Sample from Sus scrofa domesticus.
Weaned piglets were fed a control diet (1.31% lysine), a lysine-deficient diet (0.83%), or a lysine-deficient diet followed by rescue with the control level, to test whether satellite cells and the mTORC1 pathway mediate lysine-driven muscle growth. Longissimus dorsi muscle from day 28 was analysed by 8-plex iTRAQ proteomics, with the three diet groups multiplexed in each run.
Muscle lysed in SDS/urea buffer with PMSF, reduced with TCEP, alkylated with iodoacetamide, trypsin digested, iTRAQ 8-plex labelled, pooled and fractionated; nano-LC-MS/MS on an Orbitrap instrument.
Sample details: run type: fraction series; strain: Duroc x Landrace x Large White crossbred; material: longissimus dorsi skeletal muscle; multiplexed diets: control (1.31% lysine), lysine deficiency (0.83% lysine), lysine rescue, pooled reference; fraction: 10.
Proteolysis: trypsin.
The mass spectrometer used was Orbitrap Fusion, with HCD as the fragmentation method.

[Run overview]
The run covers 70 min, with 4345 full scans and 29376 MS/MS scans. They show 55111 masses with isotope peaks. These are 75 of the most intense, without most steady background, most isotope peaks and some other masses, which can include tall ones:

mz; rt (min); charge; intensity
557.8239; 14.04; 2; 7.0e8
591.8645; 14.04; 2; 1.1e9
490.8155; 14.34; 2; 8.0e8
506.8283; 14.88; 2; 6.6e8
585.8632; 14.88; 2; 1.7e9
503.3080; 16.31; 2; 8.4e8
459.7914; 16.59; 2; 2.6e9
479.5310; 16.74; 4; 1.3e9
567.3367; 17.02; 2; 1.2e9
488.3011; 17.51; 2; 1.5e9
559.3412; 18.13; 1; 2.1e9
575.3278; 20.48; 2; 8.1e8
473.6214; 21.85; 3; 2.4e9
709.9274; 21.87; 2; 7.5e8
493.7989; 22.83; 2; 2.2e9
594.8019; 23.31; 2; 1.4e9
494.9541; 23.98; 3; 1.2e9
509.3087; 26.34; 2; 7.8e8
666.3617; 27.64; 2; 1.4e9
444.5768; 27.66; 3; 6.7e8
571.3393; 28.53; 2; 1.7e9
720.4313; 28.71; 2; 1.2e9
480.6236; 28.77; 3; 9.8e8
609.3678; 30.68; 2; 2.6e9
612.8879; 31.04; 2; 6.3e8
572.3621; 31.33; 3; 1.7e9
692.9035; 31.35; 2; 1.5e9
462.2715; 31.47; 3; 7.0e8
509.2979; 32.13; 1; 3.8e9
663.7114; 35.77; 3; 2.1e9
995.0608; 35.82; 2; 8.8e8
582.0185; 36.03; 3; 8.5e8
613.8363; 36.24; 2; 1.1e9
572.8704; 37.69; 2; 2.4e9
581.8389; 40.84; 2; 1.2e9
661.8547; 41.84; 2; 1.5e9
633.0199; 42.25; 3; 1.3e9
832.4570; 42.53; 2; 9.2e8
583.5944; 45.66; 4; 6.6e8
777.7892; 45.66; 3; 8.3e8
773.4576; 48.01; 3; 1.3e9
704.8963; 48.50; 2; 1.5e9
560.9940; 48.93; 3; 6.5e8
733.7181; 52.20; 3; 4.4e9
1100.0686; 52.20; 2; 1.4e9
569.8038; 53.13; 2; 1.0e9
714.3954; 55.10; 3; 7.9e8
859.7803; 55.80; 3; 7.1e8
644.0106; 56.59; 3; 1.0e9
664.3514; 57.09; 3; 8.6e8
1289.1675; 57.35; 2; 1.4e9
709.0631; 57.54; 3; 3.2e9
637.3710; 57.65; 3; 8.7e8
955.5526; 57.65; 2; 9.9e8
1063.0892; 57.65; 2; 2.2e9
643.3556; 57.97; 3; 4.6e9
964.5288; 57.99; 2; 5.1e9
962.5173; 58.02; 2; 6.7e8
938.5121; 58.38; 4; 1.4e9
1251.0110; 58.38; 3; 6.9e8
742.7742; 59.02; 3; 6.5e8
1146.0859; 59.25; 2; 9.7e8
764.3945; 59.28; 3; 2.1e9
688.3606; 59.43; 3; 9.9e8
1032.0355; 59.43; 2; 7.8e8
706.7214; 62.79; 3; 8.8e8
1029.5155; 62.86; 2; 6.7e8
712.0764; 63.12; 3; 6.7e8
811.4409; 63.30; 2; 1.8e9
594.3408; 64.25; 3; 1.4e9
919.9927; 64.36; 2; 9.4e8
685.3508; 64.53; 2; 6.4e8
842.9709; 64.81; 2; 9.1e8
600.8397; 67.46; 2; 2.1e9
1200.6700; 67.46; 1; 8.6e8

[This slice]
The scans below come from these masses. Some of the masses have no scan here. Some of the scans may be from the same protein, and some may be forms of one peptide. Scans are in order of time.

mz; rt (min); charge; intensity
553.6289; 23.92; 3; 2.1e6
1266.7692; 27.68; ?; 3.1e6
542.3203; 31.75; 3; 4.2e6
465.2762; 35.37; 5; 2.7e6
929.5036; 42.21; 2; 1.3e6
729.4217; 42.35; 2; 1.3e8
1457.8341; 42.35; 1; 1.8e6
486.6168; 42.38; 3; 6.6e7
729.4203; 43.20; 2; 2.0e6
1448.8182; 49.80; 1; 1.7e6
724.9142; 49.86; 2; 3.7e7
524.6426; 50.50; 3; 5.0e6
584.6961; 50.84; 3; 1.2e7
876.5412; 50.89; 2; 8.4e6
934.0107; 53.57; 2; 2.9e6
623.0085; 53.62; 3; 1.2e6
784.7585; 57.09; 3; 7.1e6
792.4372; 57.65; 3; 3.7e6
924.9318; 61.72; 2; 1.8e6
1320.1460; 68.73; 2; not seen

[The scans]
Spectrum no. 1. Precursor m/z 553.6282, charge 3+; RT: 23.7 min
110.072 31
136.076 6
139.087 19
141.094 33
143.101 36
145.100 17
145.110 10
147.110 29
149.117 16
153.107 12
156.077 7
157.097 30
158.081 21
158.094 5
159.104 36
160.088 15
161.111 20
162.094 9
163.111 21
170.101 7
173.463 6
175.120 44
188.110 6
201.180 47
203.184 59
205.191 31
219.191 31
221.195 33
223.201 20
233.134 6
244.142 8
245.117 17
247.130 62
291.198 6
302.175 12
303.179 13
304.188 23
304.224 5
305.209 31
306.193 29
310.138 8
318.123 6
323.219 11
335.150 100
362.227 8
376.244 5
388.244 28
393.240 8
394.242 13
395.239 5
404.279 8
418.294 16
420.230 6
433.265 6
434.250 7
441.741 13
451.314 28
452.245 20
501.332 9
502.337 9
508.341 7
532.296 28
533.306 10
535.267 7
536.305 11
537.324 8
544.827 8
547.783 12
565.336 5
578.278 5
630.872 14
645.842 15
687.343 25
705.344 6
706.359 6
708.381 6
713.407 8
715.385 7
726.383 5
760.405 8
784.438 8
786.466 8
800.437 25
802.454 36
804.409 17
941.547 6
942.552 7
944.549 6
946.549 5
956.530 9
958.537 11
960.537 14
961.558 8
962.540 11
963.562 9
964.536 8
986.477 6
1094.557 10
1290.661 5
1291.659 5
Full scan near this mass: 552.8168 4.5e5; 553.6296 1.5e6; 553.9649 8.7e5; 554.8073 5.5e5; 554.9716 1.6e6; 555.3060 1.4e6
Ranked matches:
1) [iTRAQ8plex]-M[Oxidation]LPDK[iTRAQ8plex]DC[Carbamidomethyl]R - highly likely
Protein: Cofilin-1 (CFL1, P10668)
Annotated peaks:
* 158.094 = y1-NH3
* 175.120 = y1
* 318.123 = y2-NH3
* 335.150 = y2
* 441.741 = y4^2
* 452.245 = b1
* 501.332 = b2-CH4SO
* 532.296 = prec-CH4SO^3
* 547.783 = y6^2
* 565.336 = b2
* 1094.557 = y6

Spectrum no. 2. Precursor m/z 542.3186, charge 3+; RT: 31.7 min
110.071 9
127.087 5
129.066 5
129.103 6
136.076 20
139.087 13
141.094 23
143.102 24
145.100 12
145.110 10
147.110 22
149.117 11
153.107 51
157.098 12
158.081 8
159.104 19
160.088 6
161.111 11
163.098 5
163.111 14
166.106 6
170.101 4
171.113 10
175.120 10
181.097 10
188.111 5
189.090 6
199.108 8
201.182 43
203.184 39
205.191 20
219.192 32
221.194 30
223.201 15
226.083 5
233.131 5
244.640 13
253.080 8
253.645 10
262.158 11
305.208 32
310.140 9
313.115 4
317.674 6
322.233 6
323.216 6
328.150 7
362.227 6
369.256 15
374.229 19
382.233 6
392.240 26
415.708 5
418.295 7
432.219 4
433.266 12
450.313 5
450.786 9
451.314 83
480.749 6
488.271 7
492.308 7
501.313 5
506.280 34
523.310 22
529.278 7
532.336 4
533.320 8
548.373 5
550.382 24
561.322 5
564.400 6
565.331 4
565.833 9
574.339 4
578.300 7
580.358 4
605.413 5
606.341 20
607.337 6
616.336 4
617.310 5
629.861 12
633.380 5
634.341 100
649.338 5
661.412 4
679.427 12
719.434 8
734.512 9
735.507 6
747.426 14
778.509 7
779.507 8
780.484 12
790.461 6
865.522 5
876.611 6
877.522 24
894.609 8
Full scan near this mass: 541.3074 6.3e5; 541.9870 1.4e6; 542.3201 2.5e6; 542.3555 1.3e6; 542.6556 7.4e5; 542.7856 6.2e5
Ranked matches:
1) [iTRAQ8plex]-SNQIPTEVK[iTRAQ8plex] with an M+1 precursor - almost certain
Protein: FUN14 domain-containing protein 2 (FUNDC2, Q864V5)
Annotated peaks:
* 305.208 = intact tag
* 310.140 = internal-PTE-H2O
* 328.150 = internal-PTE
* 392.240 = b1
* 451.314 = y1
* 488.271 = b2-H2O
* 506.280 = b2
* 550.382 = y2
* 606.341 = a3
* 616.336 = b3-H2O
* 617.310 = b3-NH3
* 634.341 = b3
* 661.412 = y3-H2O
* 679.427 = y3
* 719.434 = a4
* 747.426 = b4
* 877.522 = y5

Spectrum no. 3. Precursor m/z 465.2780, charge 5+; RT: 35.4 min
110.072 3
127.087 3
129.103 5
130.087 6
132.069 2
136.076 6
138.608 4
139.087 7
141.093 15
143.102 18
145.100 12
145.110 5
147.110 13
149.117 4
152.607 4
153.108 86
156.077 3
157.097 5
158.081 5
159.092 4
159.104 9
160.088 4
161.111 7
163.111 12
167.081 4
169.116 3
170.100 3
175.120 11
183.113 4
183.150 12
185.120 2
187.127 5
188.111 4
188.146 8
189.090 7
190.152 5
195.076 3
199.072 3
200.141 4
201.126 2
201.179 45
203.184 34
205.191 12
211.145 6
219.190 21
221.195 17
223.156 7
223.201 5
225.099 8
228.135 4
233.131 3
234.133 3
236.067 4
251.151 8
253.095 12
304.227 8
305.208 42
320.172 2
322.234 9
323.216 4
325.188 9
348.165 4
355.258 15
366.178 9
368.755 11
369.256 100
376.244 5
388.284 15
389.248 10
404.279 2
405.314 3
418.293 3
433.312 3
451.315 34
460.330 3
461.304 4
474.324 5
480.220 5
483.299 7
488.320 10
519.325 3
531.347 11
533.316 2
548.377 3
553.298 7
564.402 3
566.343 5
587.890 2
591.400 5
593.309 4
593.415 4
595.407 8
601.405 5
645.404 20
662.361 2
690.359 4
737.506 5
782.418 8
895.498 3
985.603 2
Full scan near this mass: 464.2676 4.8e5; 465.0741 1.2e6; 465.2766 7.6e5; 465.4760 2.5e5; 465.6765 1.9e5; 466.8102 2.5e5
Ranked matches: unassigned

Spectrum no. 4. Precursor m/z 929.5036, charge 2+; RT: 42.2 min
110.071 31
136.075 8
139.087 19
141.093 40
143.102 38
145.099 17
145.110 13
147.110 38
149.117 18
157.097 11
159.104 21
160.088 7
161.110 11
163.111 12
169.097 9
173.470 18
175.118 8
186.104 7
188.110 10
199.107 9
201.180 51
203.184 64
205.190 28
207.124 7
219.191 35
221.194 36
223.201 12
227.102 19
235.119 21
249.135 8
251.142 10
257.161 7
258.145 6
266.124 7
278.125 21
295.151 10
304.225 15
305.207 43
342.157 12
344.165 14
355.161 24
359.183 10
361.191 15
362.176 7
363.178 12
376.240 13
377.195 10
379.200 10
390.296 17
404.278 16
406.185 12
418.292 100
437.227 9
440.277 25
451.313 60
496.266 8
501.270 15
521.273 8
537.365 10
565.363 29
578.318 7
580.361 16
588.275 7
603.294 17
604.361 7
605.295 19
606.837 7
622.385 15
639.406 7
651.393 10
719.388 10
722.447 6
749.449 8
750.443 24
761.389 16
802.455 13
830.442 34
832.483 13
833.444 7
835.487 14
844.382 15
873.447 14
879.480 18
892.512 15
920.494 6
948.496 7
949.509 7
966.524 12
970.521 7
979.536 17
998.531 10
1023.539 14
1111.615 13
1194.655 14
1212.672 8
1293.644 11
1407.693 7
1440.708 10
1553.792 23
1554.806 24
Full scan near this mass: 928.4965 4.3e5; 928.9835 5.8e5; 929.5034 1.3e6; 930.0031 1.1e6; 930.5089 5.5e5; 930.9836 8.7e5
Ranked matches:
1) [iTRAQ8plex]-LFGQESGPSAEK[iTRAQ8plex] - almost certain
Protein: FUN14 domain-containing protein 2 (FUNDC2, Q864V5)
Annotated peaks:
* 390.296 = a1
* 418.292 = b1
* 451.313 = y1
* 537.365 = a2
* 565.363 = b2
* 580.361 = y2
* 622.385 = b3
* 651.393 = y3
* 722.447 = a4
* 750.443 = b4
* 835.487 = y5
* 879.480 = b5
* 892.512 = y6
* 920.494 = prec-H2O^2
* 948.496 = b6-H2O
* 949.509 = b6-NH3
* 966.524 = b6
* 979.536 = y7
* 1023.539 = b7
* 1293.644 = y10
* 1407.693 = b11
* 1440.708 = y11

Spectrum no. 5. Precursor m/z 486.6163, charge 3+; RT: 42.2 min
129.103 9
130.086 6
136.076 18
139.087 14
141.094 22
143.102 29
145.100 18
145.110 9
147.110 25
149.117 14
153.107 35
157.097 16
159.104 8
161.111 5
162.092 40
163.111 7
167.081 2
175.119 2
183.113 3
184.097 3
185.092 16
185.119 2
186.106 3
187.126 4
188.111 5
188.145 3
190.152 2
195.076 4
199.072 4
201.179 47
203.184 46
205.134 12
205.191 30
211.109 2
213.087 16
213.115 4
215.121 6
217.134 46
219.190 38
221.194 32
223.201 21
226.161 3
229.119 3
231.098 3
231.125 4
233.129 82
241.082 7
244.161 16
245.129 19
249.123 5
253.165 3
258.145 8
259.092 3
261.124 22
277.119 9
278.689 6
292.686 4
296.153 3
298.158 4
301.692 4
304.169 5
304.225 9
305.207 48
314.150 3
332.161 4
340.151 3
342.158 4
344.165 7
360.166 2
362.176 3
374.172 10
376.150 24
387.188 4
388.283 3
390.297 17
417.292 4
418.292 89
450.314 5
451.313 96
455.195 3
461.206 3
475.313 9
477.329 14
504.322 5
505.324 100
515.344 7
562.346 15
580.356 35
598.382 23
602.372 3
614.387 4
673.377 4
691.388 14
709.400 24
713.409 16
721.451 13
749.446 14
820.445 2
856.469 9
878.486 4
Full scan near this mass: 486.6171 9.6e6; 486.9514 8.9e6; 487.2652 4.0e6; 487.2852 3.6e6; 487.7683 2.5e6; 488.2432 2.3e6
Ranked matches:
1) [iTRAQ8plex]-ISPFEEK[iTRAQ8plex] - almost certain
Protein: Malate dehydrogenase, mitochondrial (MDH2, P00346)
Annotated peaks:
* 226.161 = y1^2
* 314.150 = internal-SPF-H2O
* 332.161 = internal-SPF
* 390.297 = a1
* 418.292 = b1
* 451.313 = y1
* 477.329 = a2
* 505.324 = b2
* 562.346 = y2-H2O
* 580.356 = y2
* 602.372 = b3
* 691.388 = y3-H2O
* 709.400 = y3
* 721.451 = a4
* 749.446 = b4
* 856.469 = y4
* 878.486 = b5

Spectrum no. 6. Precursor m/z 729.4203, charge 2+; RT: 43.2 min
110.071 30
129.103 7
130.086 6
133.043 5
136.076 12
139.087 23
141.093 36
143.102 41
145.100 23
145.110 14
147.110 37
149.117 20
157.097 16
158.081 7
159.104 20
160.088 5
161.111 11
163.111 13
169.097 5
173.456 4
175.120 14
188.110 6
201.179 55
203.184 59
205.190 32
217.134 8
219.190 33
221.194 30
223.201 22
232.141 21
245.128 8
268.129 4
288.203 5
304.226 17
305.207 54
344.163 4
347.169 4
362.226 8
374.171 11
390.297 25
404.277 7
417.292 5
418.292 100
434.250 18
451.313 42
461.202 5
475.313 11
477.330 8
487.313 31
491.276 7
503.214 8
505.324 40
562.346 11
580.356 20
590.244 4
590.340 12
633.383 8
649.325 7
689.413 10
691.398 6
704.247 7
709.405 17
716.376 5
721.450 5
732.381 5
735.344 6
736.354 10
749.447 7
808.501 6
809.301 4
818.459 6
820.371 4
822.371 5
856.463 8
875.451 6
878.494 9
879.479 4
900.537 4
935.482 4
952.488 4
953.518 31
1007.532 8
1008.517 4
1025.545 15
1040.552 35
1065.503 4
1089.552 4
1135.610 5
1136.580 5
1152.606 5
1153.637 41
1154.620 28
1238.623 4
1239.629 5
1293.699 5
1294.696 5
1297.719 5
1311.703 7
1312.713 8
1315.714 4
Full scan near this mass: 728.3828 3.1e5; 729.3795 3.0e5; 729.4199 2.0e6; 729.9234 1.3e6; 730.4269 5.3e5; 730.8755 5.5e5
The same neutral mass as scan 5, in a different charge state. Recurring here: scan 5's b1, b2, b4, b5, y1, y2, y3 and y4.
Ranked matches:
1) [iTRAQ8plex]-ISPFEEK[iTRAQ8plex] - almost certain
Protein: Malate dehydrogenase, mitochondrial (MDH2, P00346)
Annotated peaks:
* 374.171 = internal-PFE
* 390.297 = a1
* 418.292 = b1
* 451.313 = y1
* 461.202 = internal-SPFE
* 477.330 = a2
* 487.313 = b2-H2O
* 505.324 = b2
* 562.346 = y2-H2O
* 580.356 = y2
* 691.398 = y3-H2O
* 709.405 = y3
* 721.450 = a4
* 749.447 = b4
* 856.463 = y4
* 878.494 = b5
* 953.518 = y5
* 1007.532 = b6
* 1040.552 = y6

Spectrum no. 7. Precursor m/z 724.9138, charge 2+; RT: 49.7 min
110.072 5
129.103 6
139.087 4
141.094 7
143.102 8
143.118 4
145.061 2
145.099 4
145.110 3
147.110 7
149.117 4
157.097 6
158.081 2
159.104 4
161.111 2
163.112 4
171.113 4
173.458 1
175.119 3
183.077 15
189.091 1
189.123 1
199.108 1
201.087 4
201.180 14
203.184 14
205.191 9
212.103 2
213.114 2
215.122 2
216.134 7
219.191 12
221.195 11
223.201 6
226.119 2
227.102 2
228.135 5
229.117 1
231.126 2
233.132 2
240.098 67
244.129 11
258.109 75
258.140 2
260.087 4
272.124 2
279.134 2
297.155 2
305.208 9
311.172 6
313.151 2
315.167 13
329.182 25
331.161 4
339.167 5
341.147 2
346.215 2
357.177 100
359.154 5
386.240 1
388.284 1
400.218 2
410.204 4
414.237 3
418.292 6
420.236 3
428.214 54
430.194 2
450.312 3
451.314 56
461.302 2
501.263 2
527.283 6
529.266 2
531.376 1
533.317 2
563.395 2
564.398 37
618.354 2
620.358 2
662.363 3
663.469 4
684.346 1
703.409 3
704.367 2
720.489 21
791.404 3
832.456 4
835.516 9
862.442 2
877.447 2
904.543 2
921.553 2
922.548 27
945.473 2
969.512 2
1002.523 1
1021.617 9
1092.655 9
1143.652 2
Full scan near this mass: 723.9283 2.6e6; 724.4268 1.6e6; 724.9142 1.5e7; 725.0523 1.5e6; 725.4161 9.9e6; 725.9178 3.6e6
Ranked matches:
1) [Acetyl]-ASGVAVSDGVIK[iTRAQ8plex] - almost certain
Protein: Cofilin-1 (CFL1, P10668)
Annotated peaks:
* 129.103 = internal-GV-CO
* 143.118 = internal-VA-CO
* 145.061 = internal-SG
* 157.097 = internal-GV
* 171.113 = internal-VA
* 183.077 = b2-H2O
* 201.087 = b2
* 226.119 = internal-SGV-H2O
* 228.135 = internal-GVA
* 240.098 = b3-H2O
* 244.129 = internal-SGV
* 258.109 = b3
* 260.087 = internal-SDG
* 272.124 = internal-DGV
* 315.167 = internal-SGVA
* 329.182 = a4
* 339.167 = b4-H2O
* 357.177 = b4
* 359.154 = internal-VSDG
* 400.218 = a5
* 410.204 = b5-H2O
* 428.214 = b5
* 451.314 = y1
* 527.283 = b6
* 564.398 = y2
* 663.469 = y3
* 720.489 = y4
* 835.516 = y5
* 904.543 = y6-H2O
* 922.548 = y6
* 1021.617 = y7
* 1092.655 = y8

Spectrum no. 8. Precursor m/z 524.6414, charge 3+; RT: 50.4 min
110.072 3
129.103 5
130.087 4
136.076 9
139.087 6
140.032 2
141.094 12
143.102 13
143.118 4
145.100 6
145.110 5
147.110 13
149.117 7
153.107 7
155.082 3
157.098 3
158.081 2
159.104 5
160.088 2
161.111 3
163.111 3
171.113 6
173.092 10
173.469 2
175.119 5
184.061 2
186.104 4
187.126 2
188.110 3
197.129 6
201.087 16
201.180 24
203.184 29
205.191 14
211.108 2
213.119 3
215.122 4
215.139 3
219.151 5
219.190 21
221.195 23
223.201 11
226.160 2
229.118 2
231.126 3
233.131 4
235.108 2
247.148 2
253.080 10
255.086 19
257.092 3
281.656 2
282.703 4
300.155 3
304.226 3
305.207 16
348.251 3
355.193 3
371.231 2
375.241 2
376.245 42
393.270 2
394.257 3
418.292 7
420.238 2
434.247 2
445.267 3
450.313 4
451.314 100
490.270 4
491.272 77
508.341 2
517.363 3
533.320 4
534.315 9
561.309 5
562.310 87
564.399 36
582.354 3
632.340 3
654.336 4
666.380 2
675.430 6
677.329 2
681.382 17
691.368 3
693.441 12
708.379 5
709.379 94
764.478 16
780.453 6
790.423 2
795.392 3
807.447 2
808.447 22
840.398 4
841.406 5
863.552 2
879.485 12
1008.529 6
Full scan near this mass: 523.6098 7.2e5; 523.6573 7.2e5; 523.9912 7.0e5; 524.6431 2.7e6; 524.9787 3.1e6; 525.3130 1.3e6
Ranked matches:
1) [iTRAQ8plex]-AN[Deamidated]AFVAELK[iTRAQ8plex] - almost certain
Protein: Malate dehydrogenase, mitochondrial (MDH2, P00346)
Annotated peaks:
* 143.118 = internal-VA-CO
* 171.113 = internal-VA
* 173.092 = internal-AE-CO
* 201.087 = internal-AE
* 226.160 = y1^2
* 282.703 = y2^2
* 300.155 = internal-VAE
* 348.251 = a1
* 376.245 = b1
* 451.314 = y1
* 491.272 = b2
* 534.315 = a3
* 562.310 = b3
* 564.399 = y2
* 675.430 = y3-H2O
* 681.382 = a4
* 691.368 = b4-H2O
* 693.441 = y3
* 709.379 = b4
* 764.478 = y4
* 780.453 = a5
* 808.447 = b5
* 863.552 = y5
* 879.485 = b6
* 1008.529 = b7

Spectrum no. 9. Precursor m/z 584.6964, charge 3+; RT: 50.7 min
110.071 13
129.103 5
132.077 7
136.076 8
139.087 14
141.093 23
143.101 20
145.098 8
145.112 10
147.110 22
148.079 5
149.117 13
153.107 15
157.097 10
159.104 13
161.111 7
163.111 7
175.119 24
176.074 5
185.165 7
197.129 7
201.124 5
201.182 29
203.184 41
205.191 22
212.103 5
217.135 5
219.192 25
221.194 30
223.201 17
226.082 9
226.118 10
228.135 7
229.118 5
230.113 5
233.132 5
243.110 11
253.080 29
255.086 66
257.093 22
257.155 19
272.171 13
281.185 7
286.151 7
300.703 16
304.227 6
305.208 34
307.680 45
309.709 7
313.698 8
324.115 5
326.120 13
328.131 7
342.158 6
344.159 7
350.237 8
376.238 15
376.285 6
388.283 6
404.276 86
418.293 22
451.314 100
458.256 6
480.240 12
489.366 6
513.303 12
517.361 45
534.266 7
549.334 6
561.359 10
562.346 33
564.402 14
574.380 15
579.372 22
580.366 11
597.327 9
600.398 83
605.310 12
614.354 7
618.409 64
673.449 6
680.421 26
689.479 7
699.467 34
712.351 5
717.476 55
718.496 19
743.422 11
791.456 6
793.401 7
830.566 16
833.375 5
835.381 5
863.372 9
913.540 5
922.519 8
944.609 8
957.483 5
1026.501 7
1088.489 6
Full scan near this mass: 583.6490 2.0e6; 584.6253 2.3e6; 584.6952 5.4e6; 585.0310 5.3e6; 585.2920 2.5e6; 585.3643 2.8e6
Ranked matches:
1) [iTRAQ8plex]-VLTVINQTQK[iTRAQ8plex] - almost certain
Protein: Large ribosomal subunit protein uL29 (RPL35, Q29361)
Annotated peaks:
* 376.285 = a1
* 404.276 = b1
* 451.314 = y1
* 489.366 = a2
* 517.361 = b2
* 561.359 = y2-H2O
* 562.346 = y2-NH3
* 579.372 = y2
* 600.398 = b3-H2O
* 618.409 = b3
* 680.421 = y3
* 689.479 = a4
* 699.467 = b4-H2O
* 717.476 = b4
* 791.456 = y4-NH3
* 830.566 = b5
* 922.519 = y5
* 944.609 = b6

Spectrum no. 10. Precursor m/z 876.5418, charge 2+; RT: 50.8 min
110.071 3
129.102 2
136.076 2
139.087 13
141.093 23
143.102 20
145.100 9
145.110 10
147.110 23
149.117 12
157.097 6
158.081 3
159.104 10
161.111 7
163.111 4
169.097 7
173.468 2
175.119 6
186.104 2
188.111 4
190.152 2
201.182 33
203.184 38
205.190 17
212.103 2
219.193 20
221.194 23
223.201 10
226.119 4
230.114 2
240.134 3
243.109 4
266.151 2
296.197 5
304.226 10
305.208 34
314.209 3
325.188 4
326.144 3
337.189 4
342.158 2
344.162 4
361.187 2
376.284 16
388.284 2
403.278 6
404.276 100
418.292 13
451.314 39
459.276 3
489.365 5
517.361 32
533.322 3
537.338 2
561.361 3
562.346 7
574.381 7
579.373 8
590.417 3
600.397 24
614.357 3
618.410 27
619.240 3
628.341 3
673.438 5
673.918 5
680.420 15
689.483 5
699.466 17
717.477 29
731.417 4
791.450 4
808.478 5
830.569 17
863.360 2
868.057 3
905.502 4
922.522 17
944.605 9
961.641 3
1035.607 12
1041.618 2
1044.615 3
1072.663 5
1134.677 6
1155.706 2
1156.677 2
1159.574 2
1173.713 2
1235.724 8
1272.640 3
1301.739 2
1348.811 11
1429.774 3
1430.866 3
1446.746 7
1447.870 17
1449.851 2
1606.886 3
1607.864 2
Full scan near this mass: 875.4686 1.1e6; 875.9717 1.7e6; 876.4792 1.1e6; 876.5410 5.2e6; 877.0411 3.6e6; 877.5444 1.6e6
The same neutral mass as scan 9, at another charge and at about the same time. Shared peaks include scan 9's b3, b4, b5, b6, y1, y2, y3 and y5.
Ranked matches:
1) [iTRAQ8plex]-VLTVINQTQK[iTRAQ8plex] - almost certain
Protein: Large ribosomal subunit protein uL29 (RPL35, Q29361)
Annotated peaks:
* 212.103 = internal-QT-H2O
* 230.114 = internal-QT
* 243.109 = internal-NQ
* 296.197 = internal-LTV-H2O
* 314.209 = internal-LTV
* 376.284 = a1
* 404.276 = b1
* 451.314 = y1
* 489.365 = a2
* 517.361 = b2
* 561.361 = y2-H2O
* 562.346 = y2-NH3
* 579.373 = y2
* 590.417 = a3
* 600.397 = b3-H2O
* 618.410 = b3
* 680.420 = y3
* 689.483 = a4
* 699.466 = b4-H2O
* 717.477 = b4
* 791.450 = y4-NH3
* 808.478 = y4
* 830.569 = b5
* 905.502 = y5-NH3
* 922.522 = y5
* 944.605 = b6
* 1035.607 = y6
* 1072.663 = b7
* 1134.677 = y7
* 1155.706 = b8-H2O
* 1156.677 = b8-NH3
* 1173.713 = b8
* 1235.724 = y8
* 1348.811 = y9

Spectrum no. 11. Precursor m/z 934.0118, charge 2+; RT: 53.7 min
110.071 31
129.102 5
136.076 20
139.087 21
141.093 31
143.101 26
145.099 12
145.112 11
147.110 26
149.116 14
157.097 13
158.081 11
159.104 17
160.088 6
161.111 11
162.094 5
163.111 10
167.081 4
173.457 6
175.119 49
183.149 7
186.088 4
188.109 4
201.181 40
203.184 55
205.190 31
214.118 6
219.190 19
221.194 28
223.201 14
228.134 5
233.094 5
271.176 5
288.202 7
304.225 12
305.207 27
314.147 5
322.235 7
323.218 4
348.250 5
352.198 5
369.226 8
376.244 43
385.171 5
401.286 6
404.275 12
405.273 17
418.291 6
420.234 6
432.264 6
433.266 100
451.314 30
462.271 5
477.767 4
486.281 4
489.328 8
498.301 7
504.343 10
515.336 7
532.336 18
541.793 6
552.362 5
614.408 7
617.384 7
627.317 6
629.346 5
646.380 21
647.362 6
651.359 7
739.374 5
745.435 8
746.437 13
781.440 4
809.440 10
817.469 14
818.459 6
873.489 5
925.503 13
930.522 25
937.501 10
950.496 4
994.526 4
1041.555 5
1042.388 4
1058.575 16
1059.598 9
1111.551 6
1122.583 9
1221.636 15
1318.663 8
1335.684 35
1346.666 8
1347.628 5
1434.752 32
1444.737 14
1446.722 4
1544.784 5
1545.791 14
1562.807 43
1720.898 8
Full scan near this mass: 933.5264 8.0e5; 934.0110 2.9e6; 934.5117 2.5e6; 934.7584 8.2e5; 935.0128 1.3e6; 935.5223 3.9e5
Ranked matches:
1) [iTRAQ8plex]-QVNYQGQMVNLIR - almost certain
Protein: Calpain-1 catalytic subunit (CAPN1, P35750)
Annotated peaks:
* 136.076 = Imm-Y
* 175.119 = y1
* 271.176 = y2-NH3
* 288.202 = y2
* 314.147 = internal-QGQ
* 401.286 = y3
* 405.273 = a1
* 433.266 = b1
* 498.301 = y4-NH3
* 504.343 = a2
* 515.336 = y4
* 532.336 = b2
* 614.408 = y5
* 629.346 = b3-NH3
* 646.380 = b3
* 745.435 = y6
* 809.440 = b4
* 873.489 = y7
* 925.503 = prec-NH3^2
* 930.522 = y8
* 937.501 = b5
* 994.526 = b6
* 1041.555 = y9-NH3
* 1058.575 = y9
* 1122.583 = b7
* 1221.636 = y10
* 1318.663 = y11-NH3
* 1335.684 = y11
* 1434.752 = y12
* 1562.807 = b11-NH3

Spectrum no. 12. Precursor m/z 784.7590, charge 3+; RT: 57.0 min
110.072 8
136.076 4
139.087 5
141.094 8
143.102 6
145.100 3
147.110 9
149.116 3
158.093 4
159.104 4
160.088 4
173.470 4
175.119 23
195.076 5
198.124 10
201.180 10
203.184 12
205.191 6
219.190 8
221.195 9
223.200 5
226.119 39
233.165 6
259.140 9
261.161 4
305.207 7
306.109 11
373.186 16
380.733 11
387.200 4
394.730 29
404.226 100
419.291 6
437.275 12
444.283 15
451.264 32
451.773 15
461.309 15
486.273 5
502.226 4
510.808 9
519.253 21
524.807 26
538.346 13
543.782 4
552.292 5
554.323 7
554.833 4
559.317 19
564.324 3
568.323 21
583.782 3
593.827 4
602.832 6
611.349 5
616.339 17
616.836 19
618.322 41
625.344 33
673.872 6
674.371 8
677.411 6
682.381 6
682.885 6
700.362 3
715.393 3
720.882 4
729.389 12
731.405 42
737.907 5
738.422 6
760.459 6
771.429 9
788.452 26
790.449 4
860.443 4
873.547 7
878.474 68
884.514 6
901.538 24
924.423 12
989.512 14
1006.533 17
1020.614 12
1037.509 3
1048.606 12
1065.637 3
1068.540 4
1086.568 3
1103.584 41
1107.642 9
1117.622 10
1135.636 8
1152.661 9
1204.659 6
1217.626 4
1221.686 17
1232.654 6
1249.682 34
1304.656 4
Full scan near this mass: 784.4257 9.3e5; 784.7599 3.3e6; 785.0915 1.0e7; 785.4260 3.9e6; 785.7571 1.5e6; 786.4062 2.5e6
Ranked matches:
1) [iTRAQ8plex]-RPTELFSNPQFIVDGATR - almost certain
Protein: Calpain-1 catalytic subunit (CAPN1, P35750)
Annotated peaks:
* 158.093 = y1-NH3
* 175.119 = y1
* 198.124 = internal-PQ-CO
* 226.119 = internal-PQ
* 233.165 = internal-LF-CO
* 259.140 = y2-NH3
* 261.161 = internal-LF
* 373.186 = internal-PQF
* 387.200 = y4-NH3
* 394.730 = b4^2
* 404.226 = y4
* 461.309 = b1
* 486.273 = internal-PQFI
* 502.226 = y5-NH3
* 519.253 = y5
* 524.807 = b6^2
* 543.782 = y10-NH3^2
* 552.292 = y10^2
* 559.317 = b7-H2O^2
* 568.323 = b7^2
* 616.339 = b8-H2O^2
* 616.836 = b8-NH3^2
* 618.322 = y6
* 625.344 = b8^2
* 673.872 = b9^2
* 674.371 = b9^2 iso1
* 700.362 = internal-PQFIVD
* 729.389 = b10-NH3^2
* 731.405 = y7
* 737.907 = b10^2
* 760.459 = a4
* 771.429 = b4-NH3
* 788.452 = b4
* 873.547 = a5
* 878.474 = y8
* 884.514 = b5-NH3
* 901.538 = b5
* 989.512 = y9-NH3
* 1006.533 = y9
* 1020.614 = a6
* 1048.606 = b6
* 1086.568 = y10-NH3
* 1103.584 = y10
* 1107.642 = a7
* 1117.622 = b7-H2O
* 1135.636 = b7
* 1217.626 = y11
* 1221.686 = a8
* 1232.654 = b8-NH3
* 1249.682 = b8
* 1304.656 = y12

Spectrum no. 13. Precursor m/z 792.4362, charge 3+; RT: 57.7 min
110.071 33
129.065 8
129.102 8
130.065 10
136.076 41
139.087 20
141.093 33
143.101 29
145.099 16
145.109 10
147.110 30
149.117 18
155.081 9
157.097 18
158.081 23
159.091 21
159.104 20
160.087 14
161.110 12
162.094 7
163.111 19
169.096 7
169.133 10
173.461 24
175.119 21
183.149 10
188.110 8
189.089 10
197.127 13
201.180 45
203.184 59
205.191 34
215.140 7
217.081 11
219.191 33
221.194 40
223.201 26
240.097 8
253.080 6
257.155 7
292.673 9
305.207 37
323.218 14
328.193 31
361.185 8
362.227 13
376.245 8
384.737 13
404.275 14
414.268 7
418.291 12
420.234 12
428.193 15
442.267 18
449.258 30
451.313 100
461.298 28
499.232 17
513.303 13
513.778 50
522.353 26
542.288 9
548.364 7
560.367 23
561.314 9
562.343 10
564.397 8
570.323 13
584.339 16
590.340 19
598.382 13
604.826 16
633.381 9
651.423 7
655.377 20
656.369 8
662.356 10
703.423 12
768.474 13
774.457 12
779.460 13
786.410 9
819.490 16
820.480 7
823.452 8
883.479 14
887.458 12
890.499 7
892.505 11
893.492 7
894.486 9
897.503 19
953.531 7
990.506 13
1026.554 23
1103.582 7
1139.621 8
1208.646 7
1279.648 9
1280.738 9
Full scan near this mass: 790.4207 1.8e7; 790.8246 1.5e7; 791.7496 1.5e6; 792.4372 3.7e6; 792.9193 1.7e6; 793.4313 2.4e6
Ranked matches:
1) [iTRAQ8plex]-HAAALEELSEQLEQAK[iTRAQ8plex] - almost certain
Protein: Myosin-10 (A0A480HB69)
Annotated peaks:
* 110.071 = Imm-H
* 257.155 = b2^2
* 292.673 = b3^2
* 328.193 = b4^2
* 384.737 = b5^2
* 414.268 = a1
* 442.267 = b1
* 449.258 = b6^2
* 451.313 = y1
* 513.303 = b2
* 513.778 = b7^2
* 522.353 = y2
* 561.314 = b8-H2O^2
* 570.323 = b8^2
* 584.339 = b3
* 604.826 = b9-H2O^2
* 633.381 = y3-NH3
* 655.377 = b4
* 768.474 = b5
* 779.460 = y4
* 887.458 = y13-H2O^2
* 897.503 = b6
* 1026.554 = b7
* 1139.621 = b8
* 1208.646 = b9-H2O

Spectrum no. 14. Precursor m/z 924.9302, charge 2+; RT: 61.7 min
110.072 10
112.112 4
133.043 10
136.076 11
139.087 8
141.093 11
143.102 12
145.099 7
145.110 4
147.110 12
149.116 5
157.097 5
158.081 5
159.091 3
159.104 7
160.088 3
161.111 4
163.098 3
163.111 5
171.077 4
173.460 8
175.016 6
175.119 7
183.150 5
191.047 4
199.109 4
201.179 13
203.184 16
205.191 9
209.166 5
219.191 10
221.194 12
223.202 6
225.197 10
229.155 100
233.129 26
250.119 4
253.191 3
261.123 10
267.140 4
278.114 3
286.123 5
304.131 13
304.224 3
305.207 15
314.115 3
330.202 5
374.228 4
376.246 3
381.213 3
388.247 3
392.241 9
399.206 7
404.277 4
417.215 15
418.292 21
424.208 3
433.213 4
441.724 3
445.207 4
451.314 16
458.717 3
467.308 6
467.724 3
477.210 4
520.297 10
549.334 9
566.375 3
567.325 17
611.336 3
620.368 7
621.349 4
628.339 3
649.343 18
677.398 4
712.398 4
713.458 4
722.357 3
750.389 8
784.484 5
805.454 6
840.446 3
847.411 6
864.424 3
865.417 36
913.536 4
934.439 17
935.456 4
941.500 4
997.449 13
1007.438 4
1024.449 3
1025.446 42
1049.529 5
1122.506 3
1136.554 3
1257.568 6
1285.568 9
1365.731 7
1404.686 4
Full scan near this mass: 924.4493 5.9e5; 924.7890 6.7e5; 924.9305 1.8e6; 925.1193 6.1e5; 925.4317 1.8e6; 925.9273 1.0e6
Ranked matches:
1) [iTRAQ8plex]-SQETDC[Carbamidomethyl]PYFSTPL - almost certain
Protein: Malate dehydrogenase, mitochondrial (MDH2, P00346)
Annotated peaks:
* 133.043 = Imm-C(cam)
* 136.076 = Imm-Y
* 229.155 = y2
* 330.202 = y3
* 392.241 = b1
* 520.297 = b2
* 621.349 = a3
* 649.343 = b3
* 750.389 = b4
* 847.411 = b5-H2O
* 865.417 = b5
* 997.449 = a6
* 1007.438 = b6-H2O
* 1025.446 = b6
* 1122.506 = b7
* 1257.568 = a8
* 1285.568 = b8

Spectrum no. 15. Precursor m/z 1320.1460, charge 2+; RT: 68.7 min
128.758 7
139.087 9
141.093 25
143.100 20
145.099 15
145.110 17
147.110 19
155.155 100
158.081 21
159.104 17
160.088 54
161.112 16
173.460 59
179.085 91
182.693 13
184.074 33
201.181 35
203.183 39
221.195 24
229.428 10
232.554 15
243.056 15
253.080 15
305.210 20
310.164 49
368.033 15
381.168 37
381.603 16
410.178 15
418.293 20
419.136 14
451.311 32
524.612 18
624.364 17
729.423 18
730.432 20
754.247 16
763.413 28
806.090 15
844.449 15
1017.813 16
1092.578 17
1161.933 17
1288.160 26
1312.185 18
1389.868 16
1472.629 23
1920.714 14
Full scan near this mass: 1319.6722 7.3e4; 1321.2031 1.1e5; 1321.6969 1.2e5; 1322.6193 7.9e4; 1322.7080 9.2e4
Ranked matches: not identified

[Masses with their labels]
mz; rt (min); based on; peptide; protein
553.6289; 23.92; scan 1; [iTRAQ8plex]-M[Oxidation]LPDK[iTRAQ8plex]DC[Carbamidomethyl]R; CFL1
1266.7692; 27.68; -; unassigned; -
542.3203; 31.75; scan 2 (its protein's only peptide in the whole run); [iTRAQ8plex]-SNQIPTEVK[iTRAQ8plex] with an M+1 precursor; FUNDC2 (rests on one peptide)
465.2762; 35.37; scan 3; unassigned; -
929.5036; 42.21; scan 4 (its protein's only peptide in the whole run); [iTRAQ8plex]-LFGQESGPSAEK[iTRAQ8plex]; FUNDC2 (rests on one peptide)
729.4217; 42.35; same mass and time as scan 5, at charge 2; [iTRAQ8plex]-ISPFEEK[iTRAQ8plex]; MDH2
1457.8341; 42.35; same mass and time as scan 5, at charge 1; [iTRAQ8plex]-ISPFEEK[iTRAQ8plex]; MDH2
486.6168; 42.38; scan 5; [iTRAQ8plex]-ISPFEEK[iTRAQ8plex]; MDH2
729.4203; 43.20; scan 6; [iTRAQ8plex]-ISPFEEK[iTRAQ8plex]; MDH2
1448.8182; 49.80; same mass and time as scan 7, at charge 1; [Acetyl]-ASGVAVSDGVIK[iTRAQ8plex]; CFL1
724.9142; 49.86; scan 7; [Acetyl]-ASGVAVSDGVIK[iTRAQ8plex]; CFL1
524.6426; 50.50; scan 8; [iTRAQ8plex]-AN[Deamidated]AFVAELK[iTRAQ8plex]; MDH2
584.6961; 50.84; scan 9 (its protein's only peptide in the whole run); [iTRAQ8plex]-VLTVINQTQK[iTRAQ8plex]; RPL35 (rests on one peptide)
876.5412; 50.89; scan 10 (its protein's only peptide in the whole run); [iTRAQ8plex]-VLTVINQTQK[iTRAQ8plex]; RPL35 (rests on one peptide)
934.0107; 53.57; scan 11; [iTRAQ8plex]-QVNYQGQMVNLIR; CAPN1
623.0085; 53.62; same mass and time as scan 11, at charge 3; [iTRAQ8plex]-QVNYQGQMVNLIR; CAPN1
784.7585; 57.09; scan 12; [iTRAQ8plex]-RPTELFSNPQFIVDGATR; CAPN1
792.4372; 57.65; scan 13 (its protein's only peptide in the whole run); [iTRAQ8plex]-HAAALEELSEQLEQAK[iTRAQ8plex]; Myosin-10 (A0A480HB69) (rests on one peptide)
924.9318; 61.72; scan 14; [iTRAQ8plex]-SQETDC[Carbamidomethyl]PYFSTPL; MDH2
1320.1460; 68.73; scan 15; unassigned; -

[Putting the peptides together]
- Scans 1 and 7: 2 peptides of Cofilin-1 (CFL1, P10668). These scans cover residues 2-13 and 74-81 of its 166 residues.
- Scans 2 and 4: 2 peptides of FUN14 domain-containing protein 2 (FUNDC2, Q864V5). These scans cover residues 69-80 and 151-159 of its 189 residues.
- Scans 5, 6, 8 and 14: 3 peptides of Malate dehydrogenase, mitochondrial (MDH2, P00346). These scans cover residues 177-185, 280-292 and 308-314 of its 338 residues.
- Scans 11 and 12: 2 peptides of Calpain-1 catalytic subunit (CAPN1, P35750). These scans cover residues 87-104 and 281-293 of its 714 residues.